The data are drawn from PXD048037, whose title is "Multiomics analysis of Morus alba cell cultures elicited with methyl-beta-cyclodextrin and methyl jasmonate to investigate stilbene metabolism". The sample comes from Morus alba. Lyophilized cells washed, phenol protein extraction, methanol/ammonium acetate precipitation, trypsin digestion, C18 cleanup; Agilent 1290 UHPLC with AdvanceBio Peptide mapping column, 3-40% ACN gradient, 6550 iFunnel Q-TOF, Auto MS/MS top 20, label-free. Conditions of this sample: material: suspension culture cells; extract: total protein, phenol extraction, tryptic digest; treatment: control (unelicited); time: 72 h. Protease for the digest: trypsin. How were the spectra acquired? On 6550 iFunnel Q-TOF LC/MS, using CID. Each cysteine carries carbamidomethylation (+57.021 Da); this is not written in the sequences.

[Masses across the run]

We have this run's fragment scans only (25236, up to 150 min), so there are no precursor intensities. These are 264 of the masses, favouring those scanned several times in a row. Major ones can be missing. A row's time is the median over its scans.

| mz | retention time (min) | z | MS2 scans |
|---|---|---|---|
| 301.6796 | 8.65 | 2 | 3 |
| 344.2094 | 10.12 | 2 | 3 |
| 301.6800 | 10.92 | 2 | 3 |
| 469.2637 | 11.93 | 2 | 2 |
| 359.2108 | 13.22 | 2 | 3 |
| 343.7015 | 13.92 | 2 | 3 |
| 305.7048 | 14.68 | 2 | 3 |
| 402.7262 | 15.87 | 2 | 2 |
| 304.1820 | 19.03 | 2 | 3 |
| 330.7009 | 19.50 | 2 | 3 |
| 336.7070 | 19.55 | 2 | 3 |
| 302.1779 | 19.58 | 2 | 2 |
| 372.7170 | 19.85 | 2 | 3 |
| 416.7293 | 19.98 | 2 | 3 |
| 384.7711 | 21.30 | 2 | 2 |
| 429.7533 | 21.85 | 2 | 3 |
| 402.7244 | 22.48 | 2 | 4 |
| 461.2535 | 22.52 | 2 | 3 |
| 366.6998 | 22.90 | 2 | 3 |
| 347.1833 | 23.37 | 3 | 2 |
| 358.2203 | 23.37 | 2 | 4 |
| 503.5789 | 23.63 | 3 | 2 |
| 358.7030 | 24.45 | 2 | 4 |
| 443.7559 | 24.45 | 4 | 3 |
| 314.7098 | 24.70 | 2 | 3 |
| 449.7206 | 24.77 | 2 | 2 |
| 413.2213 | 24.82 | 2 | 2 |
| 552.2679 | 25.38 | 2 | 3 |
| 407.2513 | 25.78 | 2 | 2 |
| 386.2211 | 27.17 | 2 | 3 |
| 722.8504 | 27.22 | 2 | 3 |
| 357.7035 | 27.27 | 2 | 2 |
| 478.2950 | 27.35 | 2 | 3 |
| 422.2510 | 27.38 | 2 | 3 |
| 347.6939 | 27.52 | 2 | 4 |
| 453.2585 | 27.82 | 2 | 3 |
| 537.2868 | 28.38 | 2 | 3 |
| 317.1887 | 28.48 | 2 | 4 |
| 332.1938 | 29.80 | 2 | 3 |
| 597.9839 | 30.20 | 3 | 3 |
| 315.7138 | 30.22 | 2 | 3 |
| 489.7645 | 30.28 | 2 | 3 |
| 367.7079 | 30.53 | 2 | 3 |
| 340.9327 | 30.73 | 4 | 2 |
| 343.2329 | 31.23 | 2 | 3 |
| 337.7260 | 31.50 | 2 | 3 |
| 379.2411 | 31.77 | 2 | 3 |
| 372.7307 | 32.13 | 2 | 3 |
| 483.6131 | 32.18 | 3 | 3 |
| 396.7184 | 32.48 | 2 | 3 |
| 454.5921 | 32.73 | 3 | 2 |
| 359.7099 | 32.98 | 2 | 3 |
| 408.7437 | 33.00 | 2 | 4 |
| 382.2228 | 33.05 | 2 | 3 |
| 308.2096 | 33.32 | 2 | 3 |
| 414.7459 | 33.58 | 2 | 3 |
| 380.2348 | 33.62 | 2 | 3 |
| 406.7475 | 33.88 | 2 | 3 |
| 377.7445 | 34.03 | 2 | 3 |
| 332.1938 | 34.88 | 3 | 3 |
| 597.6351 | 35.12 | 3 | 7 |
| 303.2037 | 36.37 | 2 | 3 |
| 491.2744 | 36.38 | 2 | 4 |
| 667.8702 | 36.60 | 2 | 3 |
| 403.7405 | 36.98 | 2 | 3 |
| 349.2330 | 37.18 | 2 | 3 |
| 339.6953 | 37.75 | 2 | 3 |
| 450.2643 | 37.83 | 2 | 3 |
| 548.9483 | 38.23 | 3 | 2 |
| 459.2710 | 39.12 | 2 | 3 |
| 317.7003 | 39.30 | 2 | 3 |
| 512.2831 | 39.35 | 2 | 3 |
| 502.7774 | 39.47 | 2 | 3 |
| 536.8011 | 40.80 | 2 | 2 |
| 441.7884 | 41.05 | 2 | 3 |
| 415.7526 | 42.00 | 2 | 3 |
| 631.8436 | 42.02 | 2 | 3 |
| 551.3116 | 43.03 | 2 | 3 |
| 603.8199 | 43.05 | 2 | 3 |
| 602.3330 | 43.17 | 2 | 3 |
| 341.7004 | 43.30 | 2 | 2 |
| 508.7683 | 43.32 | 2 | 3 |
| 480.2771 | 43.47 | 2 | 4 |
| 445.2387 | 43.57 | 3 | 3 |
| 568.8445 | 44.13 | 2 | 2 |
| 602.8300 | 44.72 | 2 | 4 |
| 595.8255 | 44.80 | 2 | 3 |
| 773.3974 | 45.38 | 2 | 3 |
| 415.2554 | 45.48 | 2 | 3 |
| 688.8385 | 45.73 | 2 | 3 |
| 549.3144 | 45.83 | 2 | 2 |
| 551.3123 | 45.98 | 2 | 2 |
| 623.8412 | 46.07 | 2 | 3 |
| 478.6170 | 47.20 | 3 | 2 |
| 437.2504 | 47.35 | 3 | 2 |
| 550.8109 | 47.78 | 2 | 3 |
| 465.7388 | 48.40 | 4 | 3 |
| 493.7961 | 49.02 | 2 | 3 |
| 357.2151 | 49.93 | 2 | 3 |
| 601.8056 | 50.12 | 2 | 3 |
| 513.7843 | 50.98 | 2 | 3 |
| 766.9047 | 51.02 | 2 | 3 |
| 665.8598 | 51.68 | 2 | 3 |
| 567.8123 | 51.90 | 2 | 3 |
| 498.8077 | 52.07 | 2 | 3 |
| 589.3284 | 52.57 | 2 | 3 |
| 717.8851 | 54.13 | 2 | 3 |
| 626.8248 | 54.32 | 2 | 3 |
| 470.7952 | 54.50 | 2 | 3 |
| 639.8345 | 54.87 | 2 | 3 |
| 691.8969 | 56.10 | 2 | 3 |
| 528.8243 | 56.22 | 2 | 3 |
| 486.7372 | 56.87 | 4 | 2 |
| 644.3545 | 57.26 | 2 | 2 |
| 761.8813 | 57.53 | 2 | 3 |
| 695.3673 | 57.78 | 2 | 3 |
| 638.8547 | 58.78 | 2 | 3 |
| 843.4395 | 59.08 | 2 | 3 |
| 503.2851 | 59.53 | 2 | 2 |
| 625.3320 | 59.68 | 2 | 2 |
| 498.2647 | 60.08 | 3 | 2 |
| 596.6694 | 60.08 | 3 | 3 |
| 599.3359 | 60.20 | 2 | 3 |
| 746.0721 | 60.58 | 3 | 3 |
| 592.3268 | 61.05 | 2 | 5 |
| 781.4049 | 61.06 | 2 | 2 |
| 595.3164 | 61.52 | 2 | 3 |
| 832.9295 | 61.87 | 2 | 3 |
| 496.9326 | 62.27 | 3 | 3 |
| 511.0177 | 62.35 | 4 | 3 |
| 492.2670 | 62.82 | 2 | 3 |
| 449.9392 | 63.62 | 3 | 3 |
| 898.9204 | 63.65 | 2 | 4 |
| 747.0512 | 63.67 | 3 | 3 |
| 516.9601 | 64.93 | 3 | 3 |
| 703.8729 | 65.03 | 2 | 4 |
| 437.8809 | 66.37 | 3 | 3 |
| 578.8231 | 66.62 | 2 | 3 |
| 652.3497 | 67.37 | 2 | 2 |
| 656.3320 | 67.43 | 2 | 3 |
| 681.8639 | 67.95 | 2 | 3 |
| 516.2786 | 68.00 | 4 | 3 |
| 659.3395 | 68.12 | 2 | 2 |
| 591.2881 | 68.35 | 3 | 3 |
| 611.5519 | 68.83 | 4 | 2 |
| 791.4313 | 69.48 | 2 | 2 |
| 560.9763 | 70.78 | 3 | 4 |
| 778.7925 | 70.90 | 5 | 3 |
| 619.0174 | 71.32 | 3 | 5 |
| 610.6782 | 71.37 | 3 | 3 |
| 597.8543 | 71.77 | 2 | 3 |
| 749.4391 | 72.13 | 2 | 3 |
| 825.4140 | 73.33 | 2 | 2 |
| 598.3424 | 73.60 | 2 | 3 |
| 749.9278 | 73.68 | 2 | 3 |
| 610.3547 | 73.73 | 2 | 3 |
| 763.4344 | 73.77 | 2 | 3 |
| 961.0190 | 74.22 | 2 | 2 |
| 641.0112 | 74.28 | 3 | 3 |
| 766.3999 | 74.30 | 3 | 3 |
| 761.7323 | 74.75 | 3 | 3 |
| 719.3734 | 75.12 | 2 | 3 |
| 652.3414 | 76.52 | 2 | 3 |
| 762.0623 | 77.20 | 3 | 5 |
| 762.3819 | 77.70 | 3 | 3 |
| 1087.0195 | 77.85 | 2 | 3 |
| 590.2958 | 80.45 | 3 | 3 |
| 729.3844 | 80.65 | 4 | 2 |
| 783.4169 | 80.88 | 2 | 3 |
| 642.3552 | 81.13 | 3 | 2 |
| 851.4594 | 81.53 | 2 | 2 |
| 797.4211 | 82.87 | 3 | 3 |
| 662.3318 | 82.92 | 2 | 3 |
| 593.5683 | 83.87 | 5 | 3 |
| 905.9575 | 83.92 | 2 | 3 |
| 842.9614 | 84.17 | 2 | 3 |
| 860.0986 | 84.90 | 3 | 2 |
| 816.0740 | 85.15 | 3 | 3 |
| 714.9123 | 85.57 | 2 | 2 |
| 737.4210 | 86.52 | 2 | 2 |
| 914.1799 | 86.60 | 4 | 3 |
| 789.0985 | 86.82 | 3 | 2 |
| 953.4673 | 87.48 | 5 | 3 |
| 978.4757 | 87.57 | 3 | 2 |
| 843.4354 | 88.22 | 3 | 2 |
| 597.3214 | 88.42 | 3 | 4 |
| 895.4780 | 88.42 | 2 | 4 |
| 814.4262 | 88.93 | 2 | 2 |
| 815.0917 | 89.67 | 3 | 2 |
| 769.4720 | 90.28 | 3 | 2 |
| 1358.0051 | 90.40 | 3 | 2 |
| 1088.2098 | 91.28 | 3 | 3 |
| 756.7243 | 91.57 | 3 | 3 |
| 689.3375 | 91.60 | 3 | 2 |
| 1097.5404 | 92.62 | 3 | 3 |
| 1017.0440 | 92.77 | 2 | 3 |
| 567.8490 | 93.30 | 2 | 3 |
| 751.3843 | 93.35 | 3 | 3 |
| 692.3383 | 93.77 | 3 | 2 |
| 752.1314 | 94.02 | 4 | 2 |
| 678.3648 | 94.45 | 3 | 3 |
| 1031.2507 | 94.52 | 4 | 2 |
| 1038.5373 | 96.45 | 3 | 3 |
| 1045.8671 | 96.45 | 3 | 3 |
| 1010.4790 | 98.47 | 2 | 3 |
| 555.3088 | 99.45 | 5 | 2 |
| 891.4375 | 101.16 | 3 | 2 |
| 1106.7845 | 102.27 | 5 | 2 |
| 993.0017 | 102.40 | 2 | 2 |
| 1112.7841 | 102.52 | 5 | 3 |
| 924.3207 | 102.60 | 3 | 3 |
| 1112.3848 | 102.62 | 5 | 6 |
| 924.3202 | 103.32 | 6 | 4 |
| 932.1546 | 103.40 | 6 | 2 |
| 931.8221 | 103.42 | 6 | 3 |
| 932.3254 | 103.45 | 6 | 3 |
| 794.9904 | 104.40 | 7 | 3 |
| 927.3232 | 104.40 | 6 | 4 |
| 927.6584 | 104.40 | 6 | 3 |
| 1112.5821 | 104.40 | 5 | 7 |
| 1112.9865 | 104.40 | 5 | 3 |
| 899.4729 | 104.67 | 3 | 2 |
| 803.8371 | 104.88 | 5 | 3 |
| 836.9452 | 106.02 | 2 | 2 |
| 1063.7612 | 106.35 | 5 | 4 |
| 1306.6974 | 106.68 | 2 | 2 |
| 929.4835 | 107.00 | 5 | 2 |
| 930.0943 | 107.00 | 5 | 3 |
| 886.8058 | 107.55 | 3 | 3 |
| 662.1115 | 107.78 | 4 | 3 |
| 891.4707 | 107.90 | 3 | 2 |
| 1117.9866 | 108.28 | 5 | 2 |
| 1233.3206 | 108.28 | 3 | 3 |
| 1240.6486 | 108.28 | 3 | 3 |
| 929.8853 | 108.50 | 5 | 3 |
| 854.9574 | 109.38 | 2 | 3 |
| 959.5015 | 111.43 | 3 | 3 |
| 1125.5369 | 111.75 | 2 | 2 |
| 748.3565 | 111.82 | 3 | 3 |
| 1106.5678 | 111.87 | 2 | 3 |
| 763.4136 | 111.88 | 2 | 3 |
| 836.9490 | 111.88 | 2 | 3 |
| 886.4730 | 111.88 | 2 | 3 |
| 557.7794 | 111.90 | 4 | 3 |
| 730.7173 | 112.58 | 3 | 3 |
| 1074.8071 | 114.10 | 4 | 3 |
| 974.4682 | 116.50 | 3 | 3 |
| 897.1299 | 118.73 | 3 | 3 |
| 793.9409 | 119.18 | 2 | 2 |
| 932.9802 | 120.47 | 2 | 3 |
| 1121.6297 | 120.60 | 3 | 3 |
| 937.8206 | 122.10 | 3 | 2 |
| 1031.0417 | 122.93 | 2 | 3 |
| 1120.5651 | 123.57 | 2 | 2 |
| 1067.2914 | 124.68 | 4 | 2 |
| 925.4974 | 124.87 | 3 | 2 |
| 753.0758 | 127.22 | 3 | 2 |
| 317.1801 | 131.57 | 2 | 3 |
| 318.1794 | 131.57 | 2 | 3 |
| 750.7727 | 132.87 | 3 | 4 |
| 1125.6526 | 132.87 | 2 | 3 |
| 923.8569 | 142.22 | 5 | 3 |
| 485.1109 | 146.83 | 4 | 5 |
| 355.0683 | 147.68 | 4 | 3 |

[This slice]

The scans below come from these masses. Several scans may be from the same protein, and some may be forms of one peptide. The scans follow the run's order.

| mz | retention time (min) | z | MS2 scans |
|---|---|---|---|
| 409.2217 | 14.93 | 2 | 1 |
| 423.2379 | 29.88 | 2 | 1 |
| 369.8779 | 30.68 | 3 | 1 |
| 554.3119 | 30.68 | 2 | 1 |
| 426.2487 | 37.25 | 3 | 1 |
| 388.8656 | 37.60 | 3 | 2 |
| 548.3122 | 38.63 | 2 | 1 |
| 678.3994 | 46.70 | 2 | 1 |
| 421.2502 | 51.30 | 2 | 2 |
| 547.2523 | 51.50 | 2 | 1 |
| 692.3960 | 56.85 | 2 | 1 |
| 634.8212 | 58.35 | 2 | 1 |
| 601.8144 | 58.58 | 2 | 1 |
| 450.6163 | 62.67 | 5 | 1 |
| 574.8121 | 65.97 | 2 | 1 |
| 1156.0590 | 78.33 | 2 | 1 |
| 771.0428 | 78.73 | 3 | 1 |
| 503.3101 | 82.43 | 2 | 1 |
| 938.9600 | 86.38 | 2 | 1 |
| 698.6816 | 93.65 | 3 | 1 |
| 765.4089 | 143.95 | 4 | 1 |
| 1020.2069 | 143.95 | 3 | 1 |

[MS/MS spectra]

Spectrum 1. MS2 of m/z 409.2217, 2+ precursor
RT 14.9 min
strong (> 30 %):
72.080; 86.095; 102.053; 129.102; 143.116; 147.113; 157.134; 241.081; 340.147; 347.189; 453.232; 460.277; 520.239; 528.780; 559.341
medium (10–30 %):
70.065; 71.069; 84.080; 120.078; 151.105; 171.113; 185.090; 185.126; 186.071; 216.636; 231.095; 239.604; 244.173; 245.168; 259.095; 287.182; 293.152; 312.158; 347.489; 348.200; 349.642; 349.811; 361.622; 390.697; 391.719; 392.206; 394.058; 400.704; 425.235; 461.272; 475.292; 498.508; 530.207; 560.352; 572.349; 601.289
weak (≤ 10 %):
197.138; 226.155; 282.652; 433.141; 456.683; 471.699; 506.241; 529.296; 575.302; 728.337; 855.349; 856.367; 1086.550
Marked peaks: 147.113 [y1], 347.189 [y3], 460.277 [y4], 559.341 [y5], 259.095 [b2], 129.102 [y1-H2O], 241.081 [b2-H2O], 340.147 [b3-H2O], 453.232 [b4-H2O], 102.053 [a1], 231.095 [a2], 400.704 [precursor-NH3 2+], 72.080 [imm(V)], 84.080 [imm(K-NH3)], 86.095 [imm(L/I)]
Best candidate: EEVLAEK
ID confidence: 95%

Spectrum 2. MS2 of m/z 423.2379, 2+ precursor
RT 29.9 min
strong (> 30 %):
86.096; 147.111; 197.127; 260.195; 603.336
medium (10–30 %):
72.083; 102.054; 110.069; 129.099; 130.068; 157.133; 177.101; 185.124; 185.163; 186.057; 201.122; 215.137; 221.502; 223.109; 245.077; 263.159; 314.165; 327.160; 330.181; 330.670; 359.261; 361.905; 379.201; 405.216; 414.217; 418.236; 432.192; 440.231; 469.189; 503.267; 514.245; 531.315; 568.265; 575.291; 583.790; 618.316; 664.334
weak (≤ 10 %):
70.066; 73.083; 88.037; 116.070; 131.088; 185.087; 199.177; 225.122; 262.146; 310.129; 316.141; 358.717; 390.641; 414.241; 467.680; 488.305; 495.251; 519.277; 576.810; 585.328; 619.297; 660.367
Marked peaks: 147.111 [y1], 260.195 [y2], 359.261 [y3], 488.305 [y4], 603.336 [y5], 358.717 [y6 2+], 585.328 [y5-H2O], 225.122 [b2-H2O], 469.189 [b4-H2O], 568.265 [b5-H2O], 102.054 [a1], 215.137 [a2], 72.083 [imm(V)], 86.096 [imm(L/I)], 88.037 [imm(D)]
Best candidate: EIDEVIK
ID confidence: 90%
Next best: EIDEVLK 5%

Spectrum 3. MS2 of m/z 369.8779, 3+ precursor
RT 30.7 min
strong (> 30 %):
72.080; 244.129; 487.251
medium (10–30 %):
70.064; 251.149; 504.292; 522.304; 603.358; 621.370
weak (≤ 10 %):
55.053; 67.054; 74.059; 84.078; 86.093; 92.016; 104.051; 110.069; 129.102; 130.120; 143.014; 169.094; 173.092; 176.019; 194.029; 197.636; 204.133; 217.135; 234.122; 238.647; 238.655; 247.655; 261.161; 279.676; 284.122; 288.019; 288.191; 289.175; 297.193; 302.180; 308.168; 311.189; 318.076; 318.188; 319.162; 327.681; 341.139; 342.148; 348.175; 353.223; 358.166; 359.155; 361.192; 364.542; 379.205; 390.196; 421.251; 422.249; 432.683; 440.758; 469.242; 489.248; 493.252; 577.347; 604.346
Marked peaks: 74.059 [y1 2+], 204.133 [y2], 319.162 [y3], 390.196 [y4], 487.251 [y5], 244.129 [y5 2+], 251.149 [b2], 308.168 [b3], 421.251 [b4], 522.304 [b5], 621.370 [b6], 311.189 [b6 2+], 129.102 [y1-H2O], 469.242 [y5-H2O], 489.248 [y10-NH3 2+], 504.292 [b5-H2O], 603.358 [b6-H2O], 302.180 [b6-H2O 2+], 284.122 [int PAD], 70.064 [imm(P)], 72.080 [imm(V)], 86.093 [imm(L/I)], 110.069 [imm(H)]
Best candidate: IHGLTVPADGK
ID confidence: 99%

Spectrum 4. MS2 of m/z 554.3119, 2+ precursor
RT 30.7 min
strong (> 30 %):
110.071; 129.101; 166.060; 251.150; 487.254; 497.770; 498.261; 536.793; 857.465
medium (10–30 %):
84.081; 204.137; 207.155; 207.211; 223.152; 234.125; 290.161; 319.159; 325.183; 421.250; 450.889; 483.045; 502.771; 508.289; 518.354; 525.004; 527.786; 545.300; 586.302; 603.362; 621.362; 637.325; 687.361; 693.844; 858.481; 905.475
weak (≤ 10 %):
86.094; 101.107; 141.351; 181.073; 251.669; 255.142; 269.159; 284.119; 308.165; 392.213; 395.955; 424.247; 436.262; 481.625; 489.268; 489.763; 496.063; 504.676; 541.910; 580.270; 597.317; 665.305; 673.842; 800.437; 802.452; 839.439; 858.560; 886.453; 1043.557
The same neutral mass as scan 3, at another charge and at about the same time. The peaks in common include scan 3's b2, b3, b4, b6, y2, y3 and y5.
Marked peaks: 204.137 [y2], 319.159 [y3], 487.254 [y5], 687.361 [y7], 800.437 [y8], 857.465 [y9], 497.770 [y10 2+], 251.150 [b2], 308.165 [b3], 421.250 [b4], 621.362 [b6], 129.101 [y1-H2O], 392.213 [y8-NH3 2+], 839.439 [y9-H2O], 290.161 [b3-H2O], 603.362 [b6-H2O], 886.453 [b9-H2O], 223.152 [a2], 545.300 [precursor-H2O 2+], 84.081 [imm(K-NH3)], 86.094 [imm(L/I)], 101.107 [imm(K)], 110.071 [imm(H)]
Best candidate: IHGLTVPADGK
ID confidence: 99%

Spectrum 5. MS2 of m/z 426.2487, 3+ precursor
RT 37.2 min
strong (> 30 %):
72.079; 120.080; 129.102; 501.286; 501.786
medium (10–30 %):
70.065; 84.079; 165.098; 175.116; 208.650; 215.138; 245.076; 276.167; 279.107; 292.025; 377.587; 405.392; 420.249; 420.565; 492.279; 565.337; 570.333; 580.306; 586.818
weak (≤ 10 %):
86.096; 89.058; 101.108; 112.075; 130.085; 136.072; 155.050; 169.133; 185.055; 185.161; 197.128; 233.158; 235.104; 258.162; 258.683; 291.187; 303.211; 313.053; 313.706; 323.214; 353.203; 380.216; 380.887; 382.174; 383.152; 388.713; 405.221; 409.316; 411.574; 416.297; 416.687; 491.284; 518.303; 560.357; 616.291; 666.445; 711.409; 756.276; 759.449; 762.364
Marked peaks: 175.116 [y1], 303.211 [y2], 416.297 [y3], 208.650 [y3 2+], 759.449 [y6], 380.216 [y6 2+], 501.286 [y8 2+], 565.337 [y9 2+], 276.167 [b2], 518.303 [b4], 762.364 [b6], 313.706 [y5-H2O 2+], 492.279 [y8-H2O 2+], 258.162 [b2-H2O], 616.291 [b5-NH3], 420.249 [precursor-H2O 3+], 420.565 [precursor-NH3 3+], 72.079 [imm(V)], 86.096 [imm(L/I)], 101.108 [imm(K)], 120.080 [imm(F)]
Best candidate: FKEIDEVIKR
ID confidence: 98%

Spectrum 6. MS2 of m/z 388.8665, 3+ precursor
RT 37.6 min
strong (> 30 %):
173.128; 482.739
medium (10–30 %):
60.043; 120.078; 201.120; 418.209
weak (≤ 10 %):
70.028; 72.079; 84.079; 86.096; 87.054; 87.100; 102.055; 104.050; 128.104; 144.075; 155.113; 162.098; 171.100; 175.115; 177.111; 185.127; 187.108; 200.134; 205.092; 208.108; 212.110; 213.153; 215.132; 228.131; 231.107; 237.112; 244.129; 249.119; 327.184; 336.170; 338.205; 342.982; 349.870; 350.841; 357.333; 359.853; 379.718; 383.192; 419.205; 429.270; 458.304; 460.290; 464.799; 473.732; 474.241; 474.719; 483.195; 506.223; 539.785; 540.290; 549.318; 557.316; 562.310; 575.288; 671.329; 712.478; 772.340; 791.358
Marked peaks: 557.316 [y4], 418.209 [y6 2+], 482.739 [y7 2+], 359.853 [y8 3+], 201.120 [b2], 540.290 [y4-NH3], 671.329 [y5-NH3], 336.170 [y5-NH3 2+], 473.732 [y7-H2O 2+], 60.043 [a1], 173.128 [a2], 383.192 [precursor-NH3 3+], 86.096 [imm(L/I)], 102.055 [imm(E)], 104.050 [imm(M)], 120.078 [imm(F)]
Best candidate: SIEFMERPR
ID confidence: 90%

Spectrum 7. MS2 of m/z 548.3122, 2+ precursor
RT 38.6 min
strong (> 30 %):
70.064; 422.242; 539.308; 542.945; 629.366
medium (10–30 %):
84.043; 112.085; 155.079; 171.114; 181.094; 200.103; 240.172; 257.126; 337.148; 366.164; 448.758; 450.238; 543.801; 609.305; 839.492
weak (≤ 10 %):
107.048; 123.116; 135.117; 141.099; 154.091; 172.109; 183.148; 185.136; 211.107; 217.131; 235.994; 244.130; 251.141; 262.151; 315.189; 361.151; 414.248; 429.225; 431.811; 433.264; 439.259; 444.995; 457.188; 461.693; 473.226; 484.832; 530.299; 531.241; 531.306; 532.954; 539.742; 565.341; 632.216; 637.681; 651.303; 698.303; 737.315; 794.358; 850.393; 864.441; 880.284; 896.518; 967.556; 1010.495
Marked peaks: 629.366 [y6], 315.189 [y6 2+], 839.492 [y8], 896.518 [y9], 448.758 [y9 2+], 967.556 [y10], 200.103 [b2], 257.126 [b3], 337.148 [b4-NH3], 450.238 [b5-NH3], 172.109 [a2], 539.308 [precursor-H2O 2+], 70.064 [imm(P)], 84.043 [imm(Q-NH3)]
Best candidate: QAGPIPGINTK
ID confidence: 90%

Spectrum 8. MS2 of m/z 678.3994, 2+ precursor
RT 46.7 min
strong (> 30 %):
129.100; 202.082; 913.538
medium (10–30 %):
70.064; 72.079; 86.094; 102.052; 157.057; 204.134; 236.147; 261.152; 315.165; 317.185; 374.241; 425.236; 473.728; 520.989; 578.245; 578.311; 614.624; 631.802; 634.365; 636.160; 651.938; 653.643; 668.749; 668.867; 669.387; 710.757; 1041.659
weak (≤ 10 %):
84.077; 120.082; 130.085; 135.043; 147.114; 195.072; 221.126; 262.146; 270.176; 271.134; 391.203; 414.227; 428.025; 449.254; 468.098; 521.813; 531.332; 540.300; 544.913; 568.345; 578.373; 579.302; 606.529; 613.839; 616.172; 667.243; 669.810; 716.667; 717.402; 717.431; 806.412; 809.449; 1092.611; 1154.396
Marked peaks: 147.114 [y1], 204.134 [y2], 261.152 [y3], 374.241 [y4], 717.402 [y7], 913.538 [y9], 202.082 [b2], 315.165 [b3], 130.085 [y1-NH3], 669.387 [precursor-H2O 2+], 540.300 [int PVTLE], 70.064 [imm(P)], 72.079 [imm(V)], 86.094 [imm(L/I)]
Best candidate: SNLKPVTLELGGK
ID confidence: 99%

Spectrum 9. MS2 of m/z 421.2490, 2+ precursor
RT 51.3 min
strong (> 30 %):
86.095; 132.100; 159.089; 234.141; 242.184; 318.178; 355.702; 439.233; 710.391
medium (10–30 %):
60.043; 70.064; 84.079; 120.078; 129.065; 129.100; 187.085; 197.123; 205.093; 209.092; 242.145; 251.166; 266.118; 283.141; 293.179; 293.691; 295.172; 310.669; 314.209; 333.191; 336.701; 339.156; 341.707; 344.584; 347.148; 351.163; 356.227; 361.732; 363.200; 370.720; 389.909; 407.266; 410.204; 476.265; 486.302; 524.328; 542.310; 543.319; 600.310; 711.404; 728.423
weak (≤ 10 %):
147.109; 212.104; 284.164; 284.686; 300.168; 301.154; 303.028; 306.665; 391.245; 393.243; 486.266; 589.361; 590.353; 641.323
Marked peaks: 132.100 [y1], 318.178 [y2], 486.266 [y4], 600.310 [y5], 242.184 [b2], 356.227 [b3], 710.391 [b6], 355.702 [b6 2+], 300.168 [y2-H2O], 70.064 [imm(P)], 84.079 [imm(K-NH3)], 86.095 [imm(L/I)], 159.089 [imm(W)]
Best candidate: LKNPAWL
ID confidence: 98%

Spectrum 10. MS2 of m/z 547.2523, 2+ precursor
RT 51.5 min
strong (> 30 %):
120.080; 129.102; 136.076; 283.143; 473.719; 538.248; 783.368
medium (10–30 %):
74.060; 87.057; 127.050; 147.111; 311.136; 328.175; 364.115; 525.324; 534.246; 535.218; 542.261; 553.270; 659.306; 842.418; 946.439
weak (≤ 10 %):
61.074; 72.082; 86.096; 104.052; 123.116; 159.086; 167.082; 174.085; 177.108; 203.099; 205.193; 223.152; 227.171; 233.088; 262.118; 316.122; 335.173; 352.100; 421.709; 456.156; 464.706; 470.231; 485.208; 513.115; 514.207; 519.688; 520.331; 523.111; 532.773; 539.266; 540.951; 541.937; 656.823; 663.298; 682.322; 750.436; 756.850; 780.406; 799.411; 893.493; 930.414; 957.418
Marked peaks: 147.111 [y1], 335.173 [y3], 553.270 [y5], 682.322 [y6], 783.368 [y7], 946.439 [y8], 473.719 [y8 2+], 311.136 [b2], 129.102 [y1-H2O], 464.706 [y8-H2O 2+], 283.143 [a2], 538.248 [precursor-H2O 2+], 74.060 [imm(T)], 104.052 [imm(M)], 120.080 [imm(F)], 136.076 [imm(Y)]
Best candidate: FYTEAFGMK
ID confidence: 99%

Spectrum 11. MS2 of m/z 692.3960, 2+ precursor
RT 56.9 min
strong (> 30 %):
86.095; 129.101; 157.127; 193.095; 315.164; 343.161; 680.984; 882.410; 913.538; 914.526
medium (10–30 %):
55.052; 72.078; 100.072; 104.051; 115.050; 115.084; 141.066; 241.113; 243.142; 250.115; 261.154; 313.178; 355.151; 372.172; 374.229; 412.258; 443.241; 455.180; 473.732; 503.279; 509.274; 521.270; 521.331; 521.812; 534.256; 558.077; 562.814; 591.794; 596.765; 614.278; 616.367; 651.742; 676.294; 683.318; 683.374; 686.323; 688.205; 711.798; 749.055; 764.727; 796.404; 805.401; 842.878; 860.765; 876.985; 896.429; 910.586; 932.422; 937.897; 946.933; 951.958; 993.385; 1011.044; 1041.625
Marked peaks: 261.154 [y3], 503.279 [y5], 616.367 [y6], 913.538 [y9], 1041.625 [y10], 343.161 [b3], 129.101 [y1-H2O], 243.142 [y3-H2O], 315.164 [a3], 86.095 [imm(L/I)]
Best candidate: (+27.99)-SNLKPVTLELGGK
ID confidence: 30%
Next best: S(+27.99)NLKPVTLELGGK 5%

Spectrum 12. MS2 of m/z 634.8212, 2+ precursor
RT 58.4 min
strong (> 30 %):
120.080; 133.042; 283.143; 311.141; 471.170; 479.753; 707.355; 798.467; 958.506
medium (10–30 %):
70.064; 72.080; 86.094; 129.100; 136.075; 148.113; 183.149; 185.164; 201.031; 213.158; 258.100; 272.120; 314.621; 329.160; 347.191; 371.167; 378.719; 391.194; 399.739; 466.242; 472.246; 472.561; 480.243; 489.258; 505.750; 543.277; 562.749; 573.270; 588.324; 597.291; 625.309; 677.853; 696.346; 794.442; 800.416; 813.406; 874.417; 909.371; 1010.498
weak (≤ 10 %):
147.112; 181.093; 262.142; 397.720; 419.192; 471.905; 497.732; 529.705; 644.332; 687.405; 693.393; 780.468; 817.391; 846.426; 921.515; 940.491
Marked peaks: 147.112 [y1], 262.142 [y2], 489.258 [y4], 588.324 [y5], 798.467 [y7], 399.739 [y7 2+], 958.506 [y8], 479.753 [y8 2+], 311.141 [b2], 471.170 [b3], 129.100 [y1-H2O], 472.246 [y4-NH3], 780.468 [y7-H2O], 940.491 [y8-H2O], 283.143 [a2], 185.164 [int IV-CO], 213.158 [int IV], 70.064 [imm(P)], 72.080 [imm(V)], 86.094 [imm(L/I)], 120.080 [imm(F)], 133.042 [imm(C(cam))], 136.075 [imm(Y)]
Best candidate: FYCPIVNIDK
ID confidence: 99%

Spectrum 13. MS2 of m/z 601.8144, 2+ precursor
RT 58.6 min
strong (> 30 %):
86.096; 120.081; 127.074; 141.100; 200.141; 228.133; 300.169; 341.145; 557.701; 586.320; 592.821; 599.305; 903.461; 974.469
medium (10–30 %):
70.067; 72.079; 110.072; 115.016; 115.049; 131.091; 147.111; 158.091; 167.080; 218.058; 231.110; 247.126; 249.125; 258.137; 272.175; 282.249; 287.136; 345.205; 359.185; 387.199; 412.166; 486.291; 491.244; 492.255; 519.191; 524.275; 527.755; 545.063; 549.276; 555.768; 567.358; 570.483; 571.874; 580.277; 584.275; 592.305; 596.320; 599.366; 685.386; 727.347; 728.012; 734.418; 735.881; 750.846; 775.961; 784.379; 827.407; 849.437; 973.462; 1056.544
Marked peaks: 147.111 [y1], 586.320 [y5], 685.386 [y6], 903.461 [y8], 300.169 [b2], 387.199 [b3], 599.305 [b5-H2O], 272.175 [a2], 592.821 [precursor-H2O 2+], 341.145 [int PQD], 70.067 [imm(P)], 72.079 [imm(V)], 86.096 [imm(L/I)]
Best candidate: LWSMVPQDVK
ID confidence: 95%

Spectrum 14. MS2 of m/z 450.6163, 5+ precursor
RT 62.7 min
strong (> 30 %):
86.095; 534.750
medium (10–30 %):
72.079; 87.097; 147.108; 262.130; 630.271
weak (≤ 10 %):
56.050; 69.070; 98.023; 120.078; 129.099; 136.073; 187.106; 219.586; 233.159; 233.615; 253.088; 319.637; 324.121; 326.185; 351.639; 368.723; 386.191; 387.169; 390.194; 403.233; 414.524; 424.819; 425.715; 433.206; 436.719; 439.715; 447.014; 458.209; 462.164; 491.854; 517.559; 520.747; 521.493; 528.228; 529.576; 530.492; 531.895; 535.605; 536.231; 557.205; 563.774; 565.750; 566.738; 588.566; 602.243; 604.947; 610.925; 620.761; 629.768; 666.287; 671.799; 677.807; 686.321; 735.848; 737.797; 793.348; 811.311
Marked peaks: none made
Best candidate: none found

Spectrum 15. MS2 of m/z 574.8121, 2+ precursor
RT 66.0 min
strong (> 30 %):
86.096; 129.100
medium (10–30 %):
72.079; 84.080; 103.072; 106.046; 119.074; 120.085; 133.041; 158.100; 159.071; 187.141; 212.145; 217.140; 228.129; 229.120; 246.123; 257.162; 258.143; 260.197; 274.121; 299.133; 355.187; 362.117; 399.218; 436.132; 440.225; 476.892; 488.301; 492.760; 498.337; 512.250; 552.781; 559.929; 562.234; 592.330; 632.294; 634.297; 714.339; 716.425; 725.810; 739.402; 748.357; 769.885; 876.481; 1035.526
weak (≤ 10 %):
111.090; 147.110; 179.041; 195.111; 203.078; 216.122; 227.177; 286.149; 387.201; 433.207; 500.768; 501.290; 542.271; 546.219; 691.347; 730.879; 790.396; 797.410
Marked peaks: 147.110 [y1], 260.197 [y2], 488.301 [y4], 716.425 [y6], 433.207 [b3], 129.100 [y1-H2O], 492.760 [b8-H2O 2+], 72.079 [imm(V)], 84.080 [imm(K-NH3)], 86.096 [imm(L/I)]
Best candidate: (+27.99)-FKEIDEVIK
ID confidence: 40%

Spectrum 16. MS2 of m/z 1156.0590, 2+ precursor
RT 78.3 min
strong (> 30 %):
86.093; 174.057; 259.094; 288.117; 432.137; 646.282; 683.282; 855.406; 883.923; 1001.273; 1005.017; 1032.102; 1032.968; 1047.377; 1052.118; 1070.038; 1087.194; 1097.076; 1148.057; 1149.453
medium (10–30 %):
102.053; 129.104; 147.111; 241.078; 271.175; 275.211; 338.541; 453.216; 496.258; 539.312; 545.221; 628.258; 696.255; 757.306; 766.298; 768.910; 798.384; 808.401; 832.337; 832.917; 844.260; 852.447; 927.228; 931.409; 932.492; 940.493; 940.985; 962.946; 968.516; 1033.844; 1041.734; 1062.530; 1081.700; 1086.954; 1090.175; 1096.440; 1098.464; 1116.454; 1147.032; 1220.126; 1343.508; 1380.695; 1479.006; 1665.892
Marked peaks: 147.111 [y1], 275.211 [y2], 539.312 [y4], 798.384 [y7], 855.406 [y8], 968.516 [y9], 1380.695 [y13], 768.910 [y15 2+], 940.493 [y18 2+], 1005.017 [y19 2+], 174.057 [b1], 432.137 [b3], 545.221 [b4], 646.282 [b5], 832.337 [b7], 931.409 [b8], 628.258 [b5-H2O], 757.306 [b6-H2O], 1098.464 [b10-H2O], 1147.032 [precursor-H2O 2+], 288.117 [int TEG], 86.093 [imm(L/I)]
Best candidate: (+42.01)-MEEITEGVNAINIGSGDTYKK
ID confidence: 99%

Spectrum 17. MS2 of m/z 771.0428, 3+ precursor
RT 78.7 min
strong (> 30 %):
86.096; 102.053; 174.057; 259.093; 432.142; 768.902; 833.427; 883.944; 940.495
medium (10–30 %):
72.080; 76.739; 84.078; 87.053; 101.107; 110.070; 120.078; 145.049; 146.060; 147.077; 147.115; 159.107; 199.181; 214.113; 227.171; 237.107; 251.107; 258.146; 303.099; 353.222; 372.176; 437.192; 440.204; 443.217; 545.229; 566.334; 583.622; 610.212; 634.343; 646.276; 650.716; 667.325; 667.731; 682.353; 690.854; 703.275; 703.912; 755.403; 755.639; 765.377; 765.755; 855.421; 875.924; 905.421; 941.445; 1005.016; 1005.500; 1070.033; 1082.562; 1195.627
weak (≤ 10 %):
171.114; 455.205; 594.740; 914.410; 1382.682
The same neutral mass as scan 16, in a different charge state and at about the same time. The peaks in common include that scan's b3, b4, b5, y1, y8, y15 2+, y18 2+ and y19 2+.
Marked peaks: 147.115 [y1], 855.421 [y8], 1082.562 [y10], 1195.627 [y11], 690.854 [y13 2+], 768.902 [y15 2+], 833.427 [y16 2+], 883.944 [y17 2+], 940.495 [y18 2+], 1005.016 [y19 2+], 174.057 [b1], 303.099 [b2], 432.142 [b3], 545.229 [b4], 646.276 [b5], 682.353 [y13-NH3 2+], 765.377 [precursor-NH3 3+], 171.114 [int IG], 258.146 [int IGS], 259.093 [int EE], 372.176 [int EEI], 72.080 [imm(V)], 86.096 [imm(L/I)], 101.107 [imm(K)]
Best candidate: (+42.01)-MEEITEGVNAINIGSGDTYKK
ID confidence: 99%

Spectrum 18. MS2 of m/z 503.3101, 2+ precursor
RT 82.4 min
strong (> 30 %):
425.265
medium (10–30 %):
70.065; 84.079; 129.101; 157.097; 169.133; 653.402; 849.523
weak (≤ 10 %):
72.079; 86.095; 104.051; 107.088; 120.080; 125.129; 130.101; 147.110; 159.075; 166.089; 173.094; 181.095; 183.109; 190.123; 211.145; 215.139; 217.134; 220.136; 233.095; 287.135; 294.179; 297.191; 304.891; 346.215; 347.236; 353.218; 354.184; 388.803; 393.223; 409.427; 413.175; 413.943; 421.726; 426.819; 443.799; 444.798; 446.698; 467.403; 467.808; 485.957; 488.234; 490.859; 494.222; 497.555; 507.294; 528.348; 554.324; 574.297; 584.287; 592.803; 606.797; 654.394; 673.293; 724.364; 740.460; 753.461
Marked peaks: 147.110 [y1], 294.179 [y2], 653.402 [y5], 849.523 [y7], 425.265 [y7 2+], 157.097 [b2], 353.218 [b4], 129.101 [a2], 346.215 [int VVF], 507.294 [int VFLF], 70.065 [imm(P)], 72.079 [imm(V)], 86.095 [imm(L/I)], 120.080 [imm(F)]
Best candidate: GVPVVFLFK
ID confidence: 99%

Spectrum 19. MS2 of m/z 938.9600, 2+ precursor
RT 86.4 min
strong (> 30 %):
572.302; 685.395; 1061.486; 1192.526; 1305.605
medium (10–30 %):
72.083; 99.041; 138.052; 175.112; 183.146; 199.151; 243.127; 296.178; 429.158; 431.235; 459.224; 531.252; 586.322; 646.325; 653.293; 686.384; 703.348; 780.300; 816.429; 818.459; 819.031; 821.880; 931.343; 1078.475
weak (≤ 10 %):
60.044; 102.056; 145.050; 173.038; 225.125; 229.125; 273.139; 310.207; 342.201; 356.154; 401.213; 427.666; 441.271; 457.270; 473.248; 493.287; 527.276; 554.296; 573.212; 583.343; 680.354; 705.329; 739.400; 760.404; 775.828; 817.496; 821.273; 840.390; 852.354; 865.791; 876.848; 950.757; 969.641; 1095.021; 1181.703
Marked peaks: 780.300 [y6], 1061.486 [y9], 531.252 [y9 2+], 1192.526 [y10], 1305.605 [y11], 459.224 [b4], 572.302 [b5], 685.395 [b6], 816.429 [b7], 554.296 [b5-H2O], 342.201 [int VEL], 441.271 [int VVEL], 72.083 [imm(V)], 102.056 [imm(E)]
Best candidate: MVVELIMPIACEQGMR
ID confidence: 90%

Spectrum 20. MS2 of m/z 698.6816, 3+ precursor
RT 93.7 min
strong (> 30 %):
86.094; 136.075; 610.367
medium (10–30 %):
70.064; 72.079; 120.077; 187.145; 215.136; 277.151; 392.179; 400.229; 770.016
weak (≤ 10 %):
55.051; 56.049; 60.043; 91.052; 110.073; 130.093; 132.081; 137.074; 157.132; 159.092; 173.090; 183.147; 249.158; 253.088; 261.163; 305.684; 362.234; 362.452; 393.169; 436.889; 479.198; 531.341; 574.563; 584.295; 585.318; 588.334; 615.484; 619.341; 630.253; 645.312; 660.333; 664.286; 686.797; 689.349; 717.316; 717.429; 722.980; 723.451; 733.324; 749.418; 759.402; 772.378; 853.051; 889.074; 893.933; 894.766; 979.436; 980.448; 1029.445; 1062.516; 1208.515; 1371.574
Marked peaks: 400.229 [y3], 610.367 [y5], 305.684 [y5 2+], 723.451 [y6], 362.234 [y6 2+], 277.151 [b2], 392.179 [b3], 979.436 [b8], 1208.515 [b10], 1371.574 [b11], 733.324 [b6-H2O], 249.158 [a2], 70.064 [imm(P)], 72.079 [imm(V)], 86.094 [imm(L/I)], 136.075 [imm(Y)]
Best candidate: IYDLMDEVDNYIPIPQR
ID confidence: 90%

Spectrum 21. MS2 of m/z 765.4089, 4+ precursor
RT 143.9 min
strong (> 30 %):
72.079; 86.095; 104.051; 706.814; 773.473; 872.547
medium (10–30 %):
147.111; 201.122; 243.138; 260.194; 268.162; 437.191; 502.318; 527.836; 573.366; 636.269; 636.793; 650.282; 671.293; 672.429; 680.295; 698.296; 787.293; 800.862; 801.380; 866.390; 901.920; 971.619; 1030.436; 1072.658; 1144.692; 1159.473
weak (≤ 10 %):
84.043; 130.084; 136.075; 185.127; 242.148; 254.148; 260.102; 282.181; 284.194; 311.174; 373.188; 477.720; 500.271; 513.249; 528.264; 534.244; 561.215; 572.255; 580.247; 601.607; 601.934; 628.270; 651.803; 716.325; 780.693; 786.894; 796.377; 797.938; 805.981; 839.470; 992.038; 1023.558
Marked peaks: 147.111 [y1], 260.194 [y2], 502.318 [y4], 573.366 [y5], 672.429 [y6], 773.473 [y7], 872.547 [y8], 971.619 [y9], 1072.658 [y10], 1030.436 [b8], 1159.473 [b9], 580.247 [b9 2+], 636.793 [b10 2+], 680.295 [b11 2+], 800.862 [b14 2+], 866.390 [b15 2+], 901.920 [b16 2+], 130.084 [y1-NH3], 527.836 [y10-H2O 2+], 805.981 [y16-H2O 2+], 628.270 [b10-NH3 2+], 671.293 [b11-H2O 2+], 706.814 [b12-H2O 2+], 185.127 [int AL], 201.122 [int LS], 242.148 [int ALG], 373.188 [int ALGM], 72.079 [imm(V)], 84.043 [imm(E-H2O)], 86.095 [imm(L/I)], 104.051 [imm(M)], 136.075 [imm(Y)]
Best candidate: YMQQHNEVELSALGMAIATVVTVAEILK
ID confidence: 99%

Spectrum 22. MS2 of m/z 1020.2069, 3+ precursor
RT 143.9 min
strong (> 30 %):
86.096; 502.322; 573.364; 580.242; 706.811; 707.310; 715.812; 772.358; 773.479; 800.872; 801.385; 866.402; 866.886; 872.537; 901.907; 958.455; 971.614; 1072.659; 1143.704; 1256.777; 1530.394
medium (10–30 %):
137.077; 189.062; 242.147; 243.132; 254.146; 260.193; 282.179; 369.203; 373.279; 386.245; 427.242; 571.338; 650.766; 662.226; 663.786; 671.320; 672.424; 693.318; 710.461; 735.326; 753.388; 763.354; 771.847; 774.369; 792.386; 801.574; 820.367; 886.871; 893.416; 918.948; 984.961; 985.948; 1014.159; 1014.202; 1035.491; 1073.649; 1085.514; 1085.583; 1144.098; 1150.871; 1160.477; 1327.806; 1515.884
The same neutral mass as scan 21, at another charge and at about the same time. Recurring here: scan 21's y2, y4, y5, y6, y7, y8, y9 and y10.
Marked peaks: 260.193 [y2], 373.279 [y3], 502.322 [y4], 573.364 [y5], 672.424 [y6], 773.479 [y7], 872.537 [y8], 971.614 [y9], 1072.659 [y10], 1143.704 [y11], 1256.777 [y12], 1327.806 [y13], 1515.884 [y15], 580.242 [b9 2+], 715.812 [b12 2+], 772.358 [b13 2+], 800.872 [b14 2+], 866.402 [b15 2+], 901.907 [b16 2+], 958.455 [b17 2+], 706.811 [b12-H2O 2+], 707.310 [b12-NH3 2+], 763.354 [b13-H2O 2+], 893.416 [b16-NH3 2+], 984.961 [b18-H2O 2+], 1035.491 [b19-H2O 2+], 1085.514 [b20-NH3 2+], 1014.202 [precursor-H2O 3+], 242.147 [int ALG], 243.132 [int EL], 86.096 [imm(L/I)]
Best candidate: YMQQHNEVELSALGMAIATVVTVAEILK
ID confidence: 99%

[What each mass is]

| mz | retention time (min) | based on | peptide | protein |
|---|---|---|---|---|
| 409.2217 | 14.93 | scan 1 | EEVLAEK | GDSL esterase/lipase (W9RCN6) |
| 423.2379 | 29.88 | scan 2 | EIDEVIK | aldehyde dehydrogenase (NAD(+)) (W9RMT5) |
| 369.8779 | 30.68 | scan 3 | IHGLTVPADGK | aldehyde dehydrogenase (NAD(+)) (W9RMT5) |
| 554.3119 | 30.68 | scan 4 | IHGLTVPADGK | aldehyde dehydrogenase (NAD(+)) (W9RMT5) |
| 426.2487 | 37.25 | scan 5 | FKEIDEVIKR | aldehyde dehydrogenase (NAD(+)) (W9RMT5) |
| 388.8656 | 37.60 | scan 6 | SIEFMERPR | GDSL esterase/lipase (W9RCN6) |
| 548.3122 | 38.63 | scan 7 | QAGPIPGINTK | Lactoylglutathione lyase (W9R364) |
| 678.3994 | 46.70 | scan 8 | SNLKPVTLELGGK | aldehyde dehydrogenase (NAD(+)) (W9RMT5) |
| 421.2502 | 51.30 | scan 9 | LKNPAWL | aldehyde dehydrogenase (NAD(+)) (W9RMT5) |
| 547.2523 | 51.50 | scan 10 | FYTEAFGMK | Lactoylglutathione lyase (W9R364) |
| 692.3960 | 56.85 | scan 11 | (+27.99)-SNLKPVTLELGGK (only a guess) | aldehyde dehydrogenase (NAD(+)) (W9RMT5), if the peptide is right |
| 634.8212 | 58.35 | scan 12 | FYCPIVNIDK | Large ribosomal subunit protein uL15/eL18 domain-containing protein (W9RTX6) |
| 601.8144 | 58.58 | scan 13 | LWSMVPQDVK | Large ribosomal subunit protein uL15/eL18 domain-containing protein (W9RTX6) |
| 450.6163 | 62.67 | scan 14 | unknown | - |
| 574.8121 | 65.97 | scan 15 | (+27.99)-FKEIDEVIK (only a guess) | aldehyde dehydrogenase (NAD(+)) (W9RMT5), if the peptide is right |
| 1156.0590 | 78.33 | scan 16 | (+42.01)-MEEITEGVNAINIGSGDTYKK | DNA/RNA-binding protein Alba-like domain-containing protein (W9QSY7) |
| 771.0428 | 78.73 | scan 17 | (+42.01)-MEEITEGVNAINIGSGDTYKK | DNA/RNA-binding protein Alba-like domain-containing protein (W9QSY7) |
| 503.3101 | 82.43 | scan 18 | GVPVVFLFK | Thioredoxin M3 (W9RYA9) |
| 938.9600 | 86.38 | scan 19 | MVVELIMPIACEQGMR | Elongation factor Tu (W9S434) |
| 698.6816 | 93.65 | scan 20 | IYDLMDEVDNYIPIPQR | Elongation factor Tu (W9S434) |
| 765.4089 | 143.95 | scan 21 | YMQQHNEVELSALGMAIATVVTVAEILK | DNA/RNA-binding protein Alba-like domain-containing protein (W9QSY7) |
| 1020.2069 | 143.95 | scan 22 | YMQQHNEVELSALGMAIATVVTVAEILK | DNA/RNA-binding protein Alba-like domain-containing protein (W9QSY7) |

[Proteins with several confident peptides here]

- Scans 1 and 6: 2 peptides of GDSL esterase/lipase (L484_027679, W9RCN6, Morus notabilis). These scans cover residues 232-238 and 421-429 of its 840 residues.
- Scans 2, 3, 4, 5, 8 and 9: 5 peptides of aldehyde dehydrogenase (NAD(+)) (L484_014994, W9RMT5, Morus notabilis). These scans cover residues 184-194, 305-317, 455-464 and 540-546 of its 546 residues. Scans 11 and 15 may belong here too.
- Scans 7 and 10: 2 peptides of Lactoylglutathione lyase (L484_018049, W9R364, Morus notabilis). These scans cover residues 43-51 and 257-267 of its 295 residues.
- Scans 12 and 13: 2 peptides of Large ribosomal subunit protein uL15/eL18 domain-containing protein (L484_000089, W9RTX6, Morus notabilis). These scans cover residues 68-87 of its 146 residues.
- Scans 16, 17, 21 and 22: 2 peptides of DNA/RNA-binding protein Alba-like domain-containing protein (L484_022390, W9QSY7, Morus notabilis). These scans cover residues 1-21 and 43-70 of its 131 residues.
- Scans 19 and 20: 2 peptides of Elongation factor Tu (L484_001831, W9S434, Morus notabilis). These scans cover residues 271-287 and 446-461 of its 481 residues.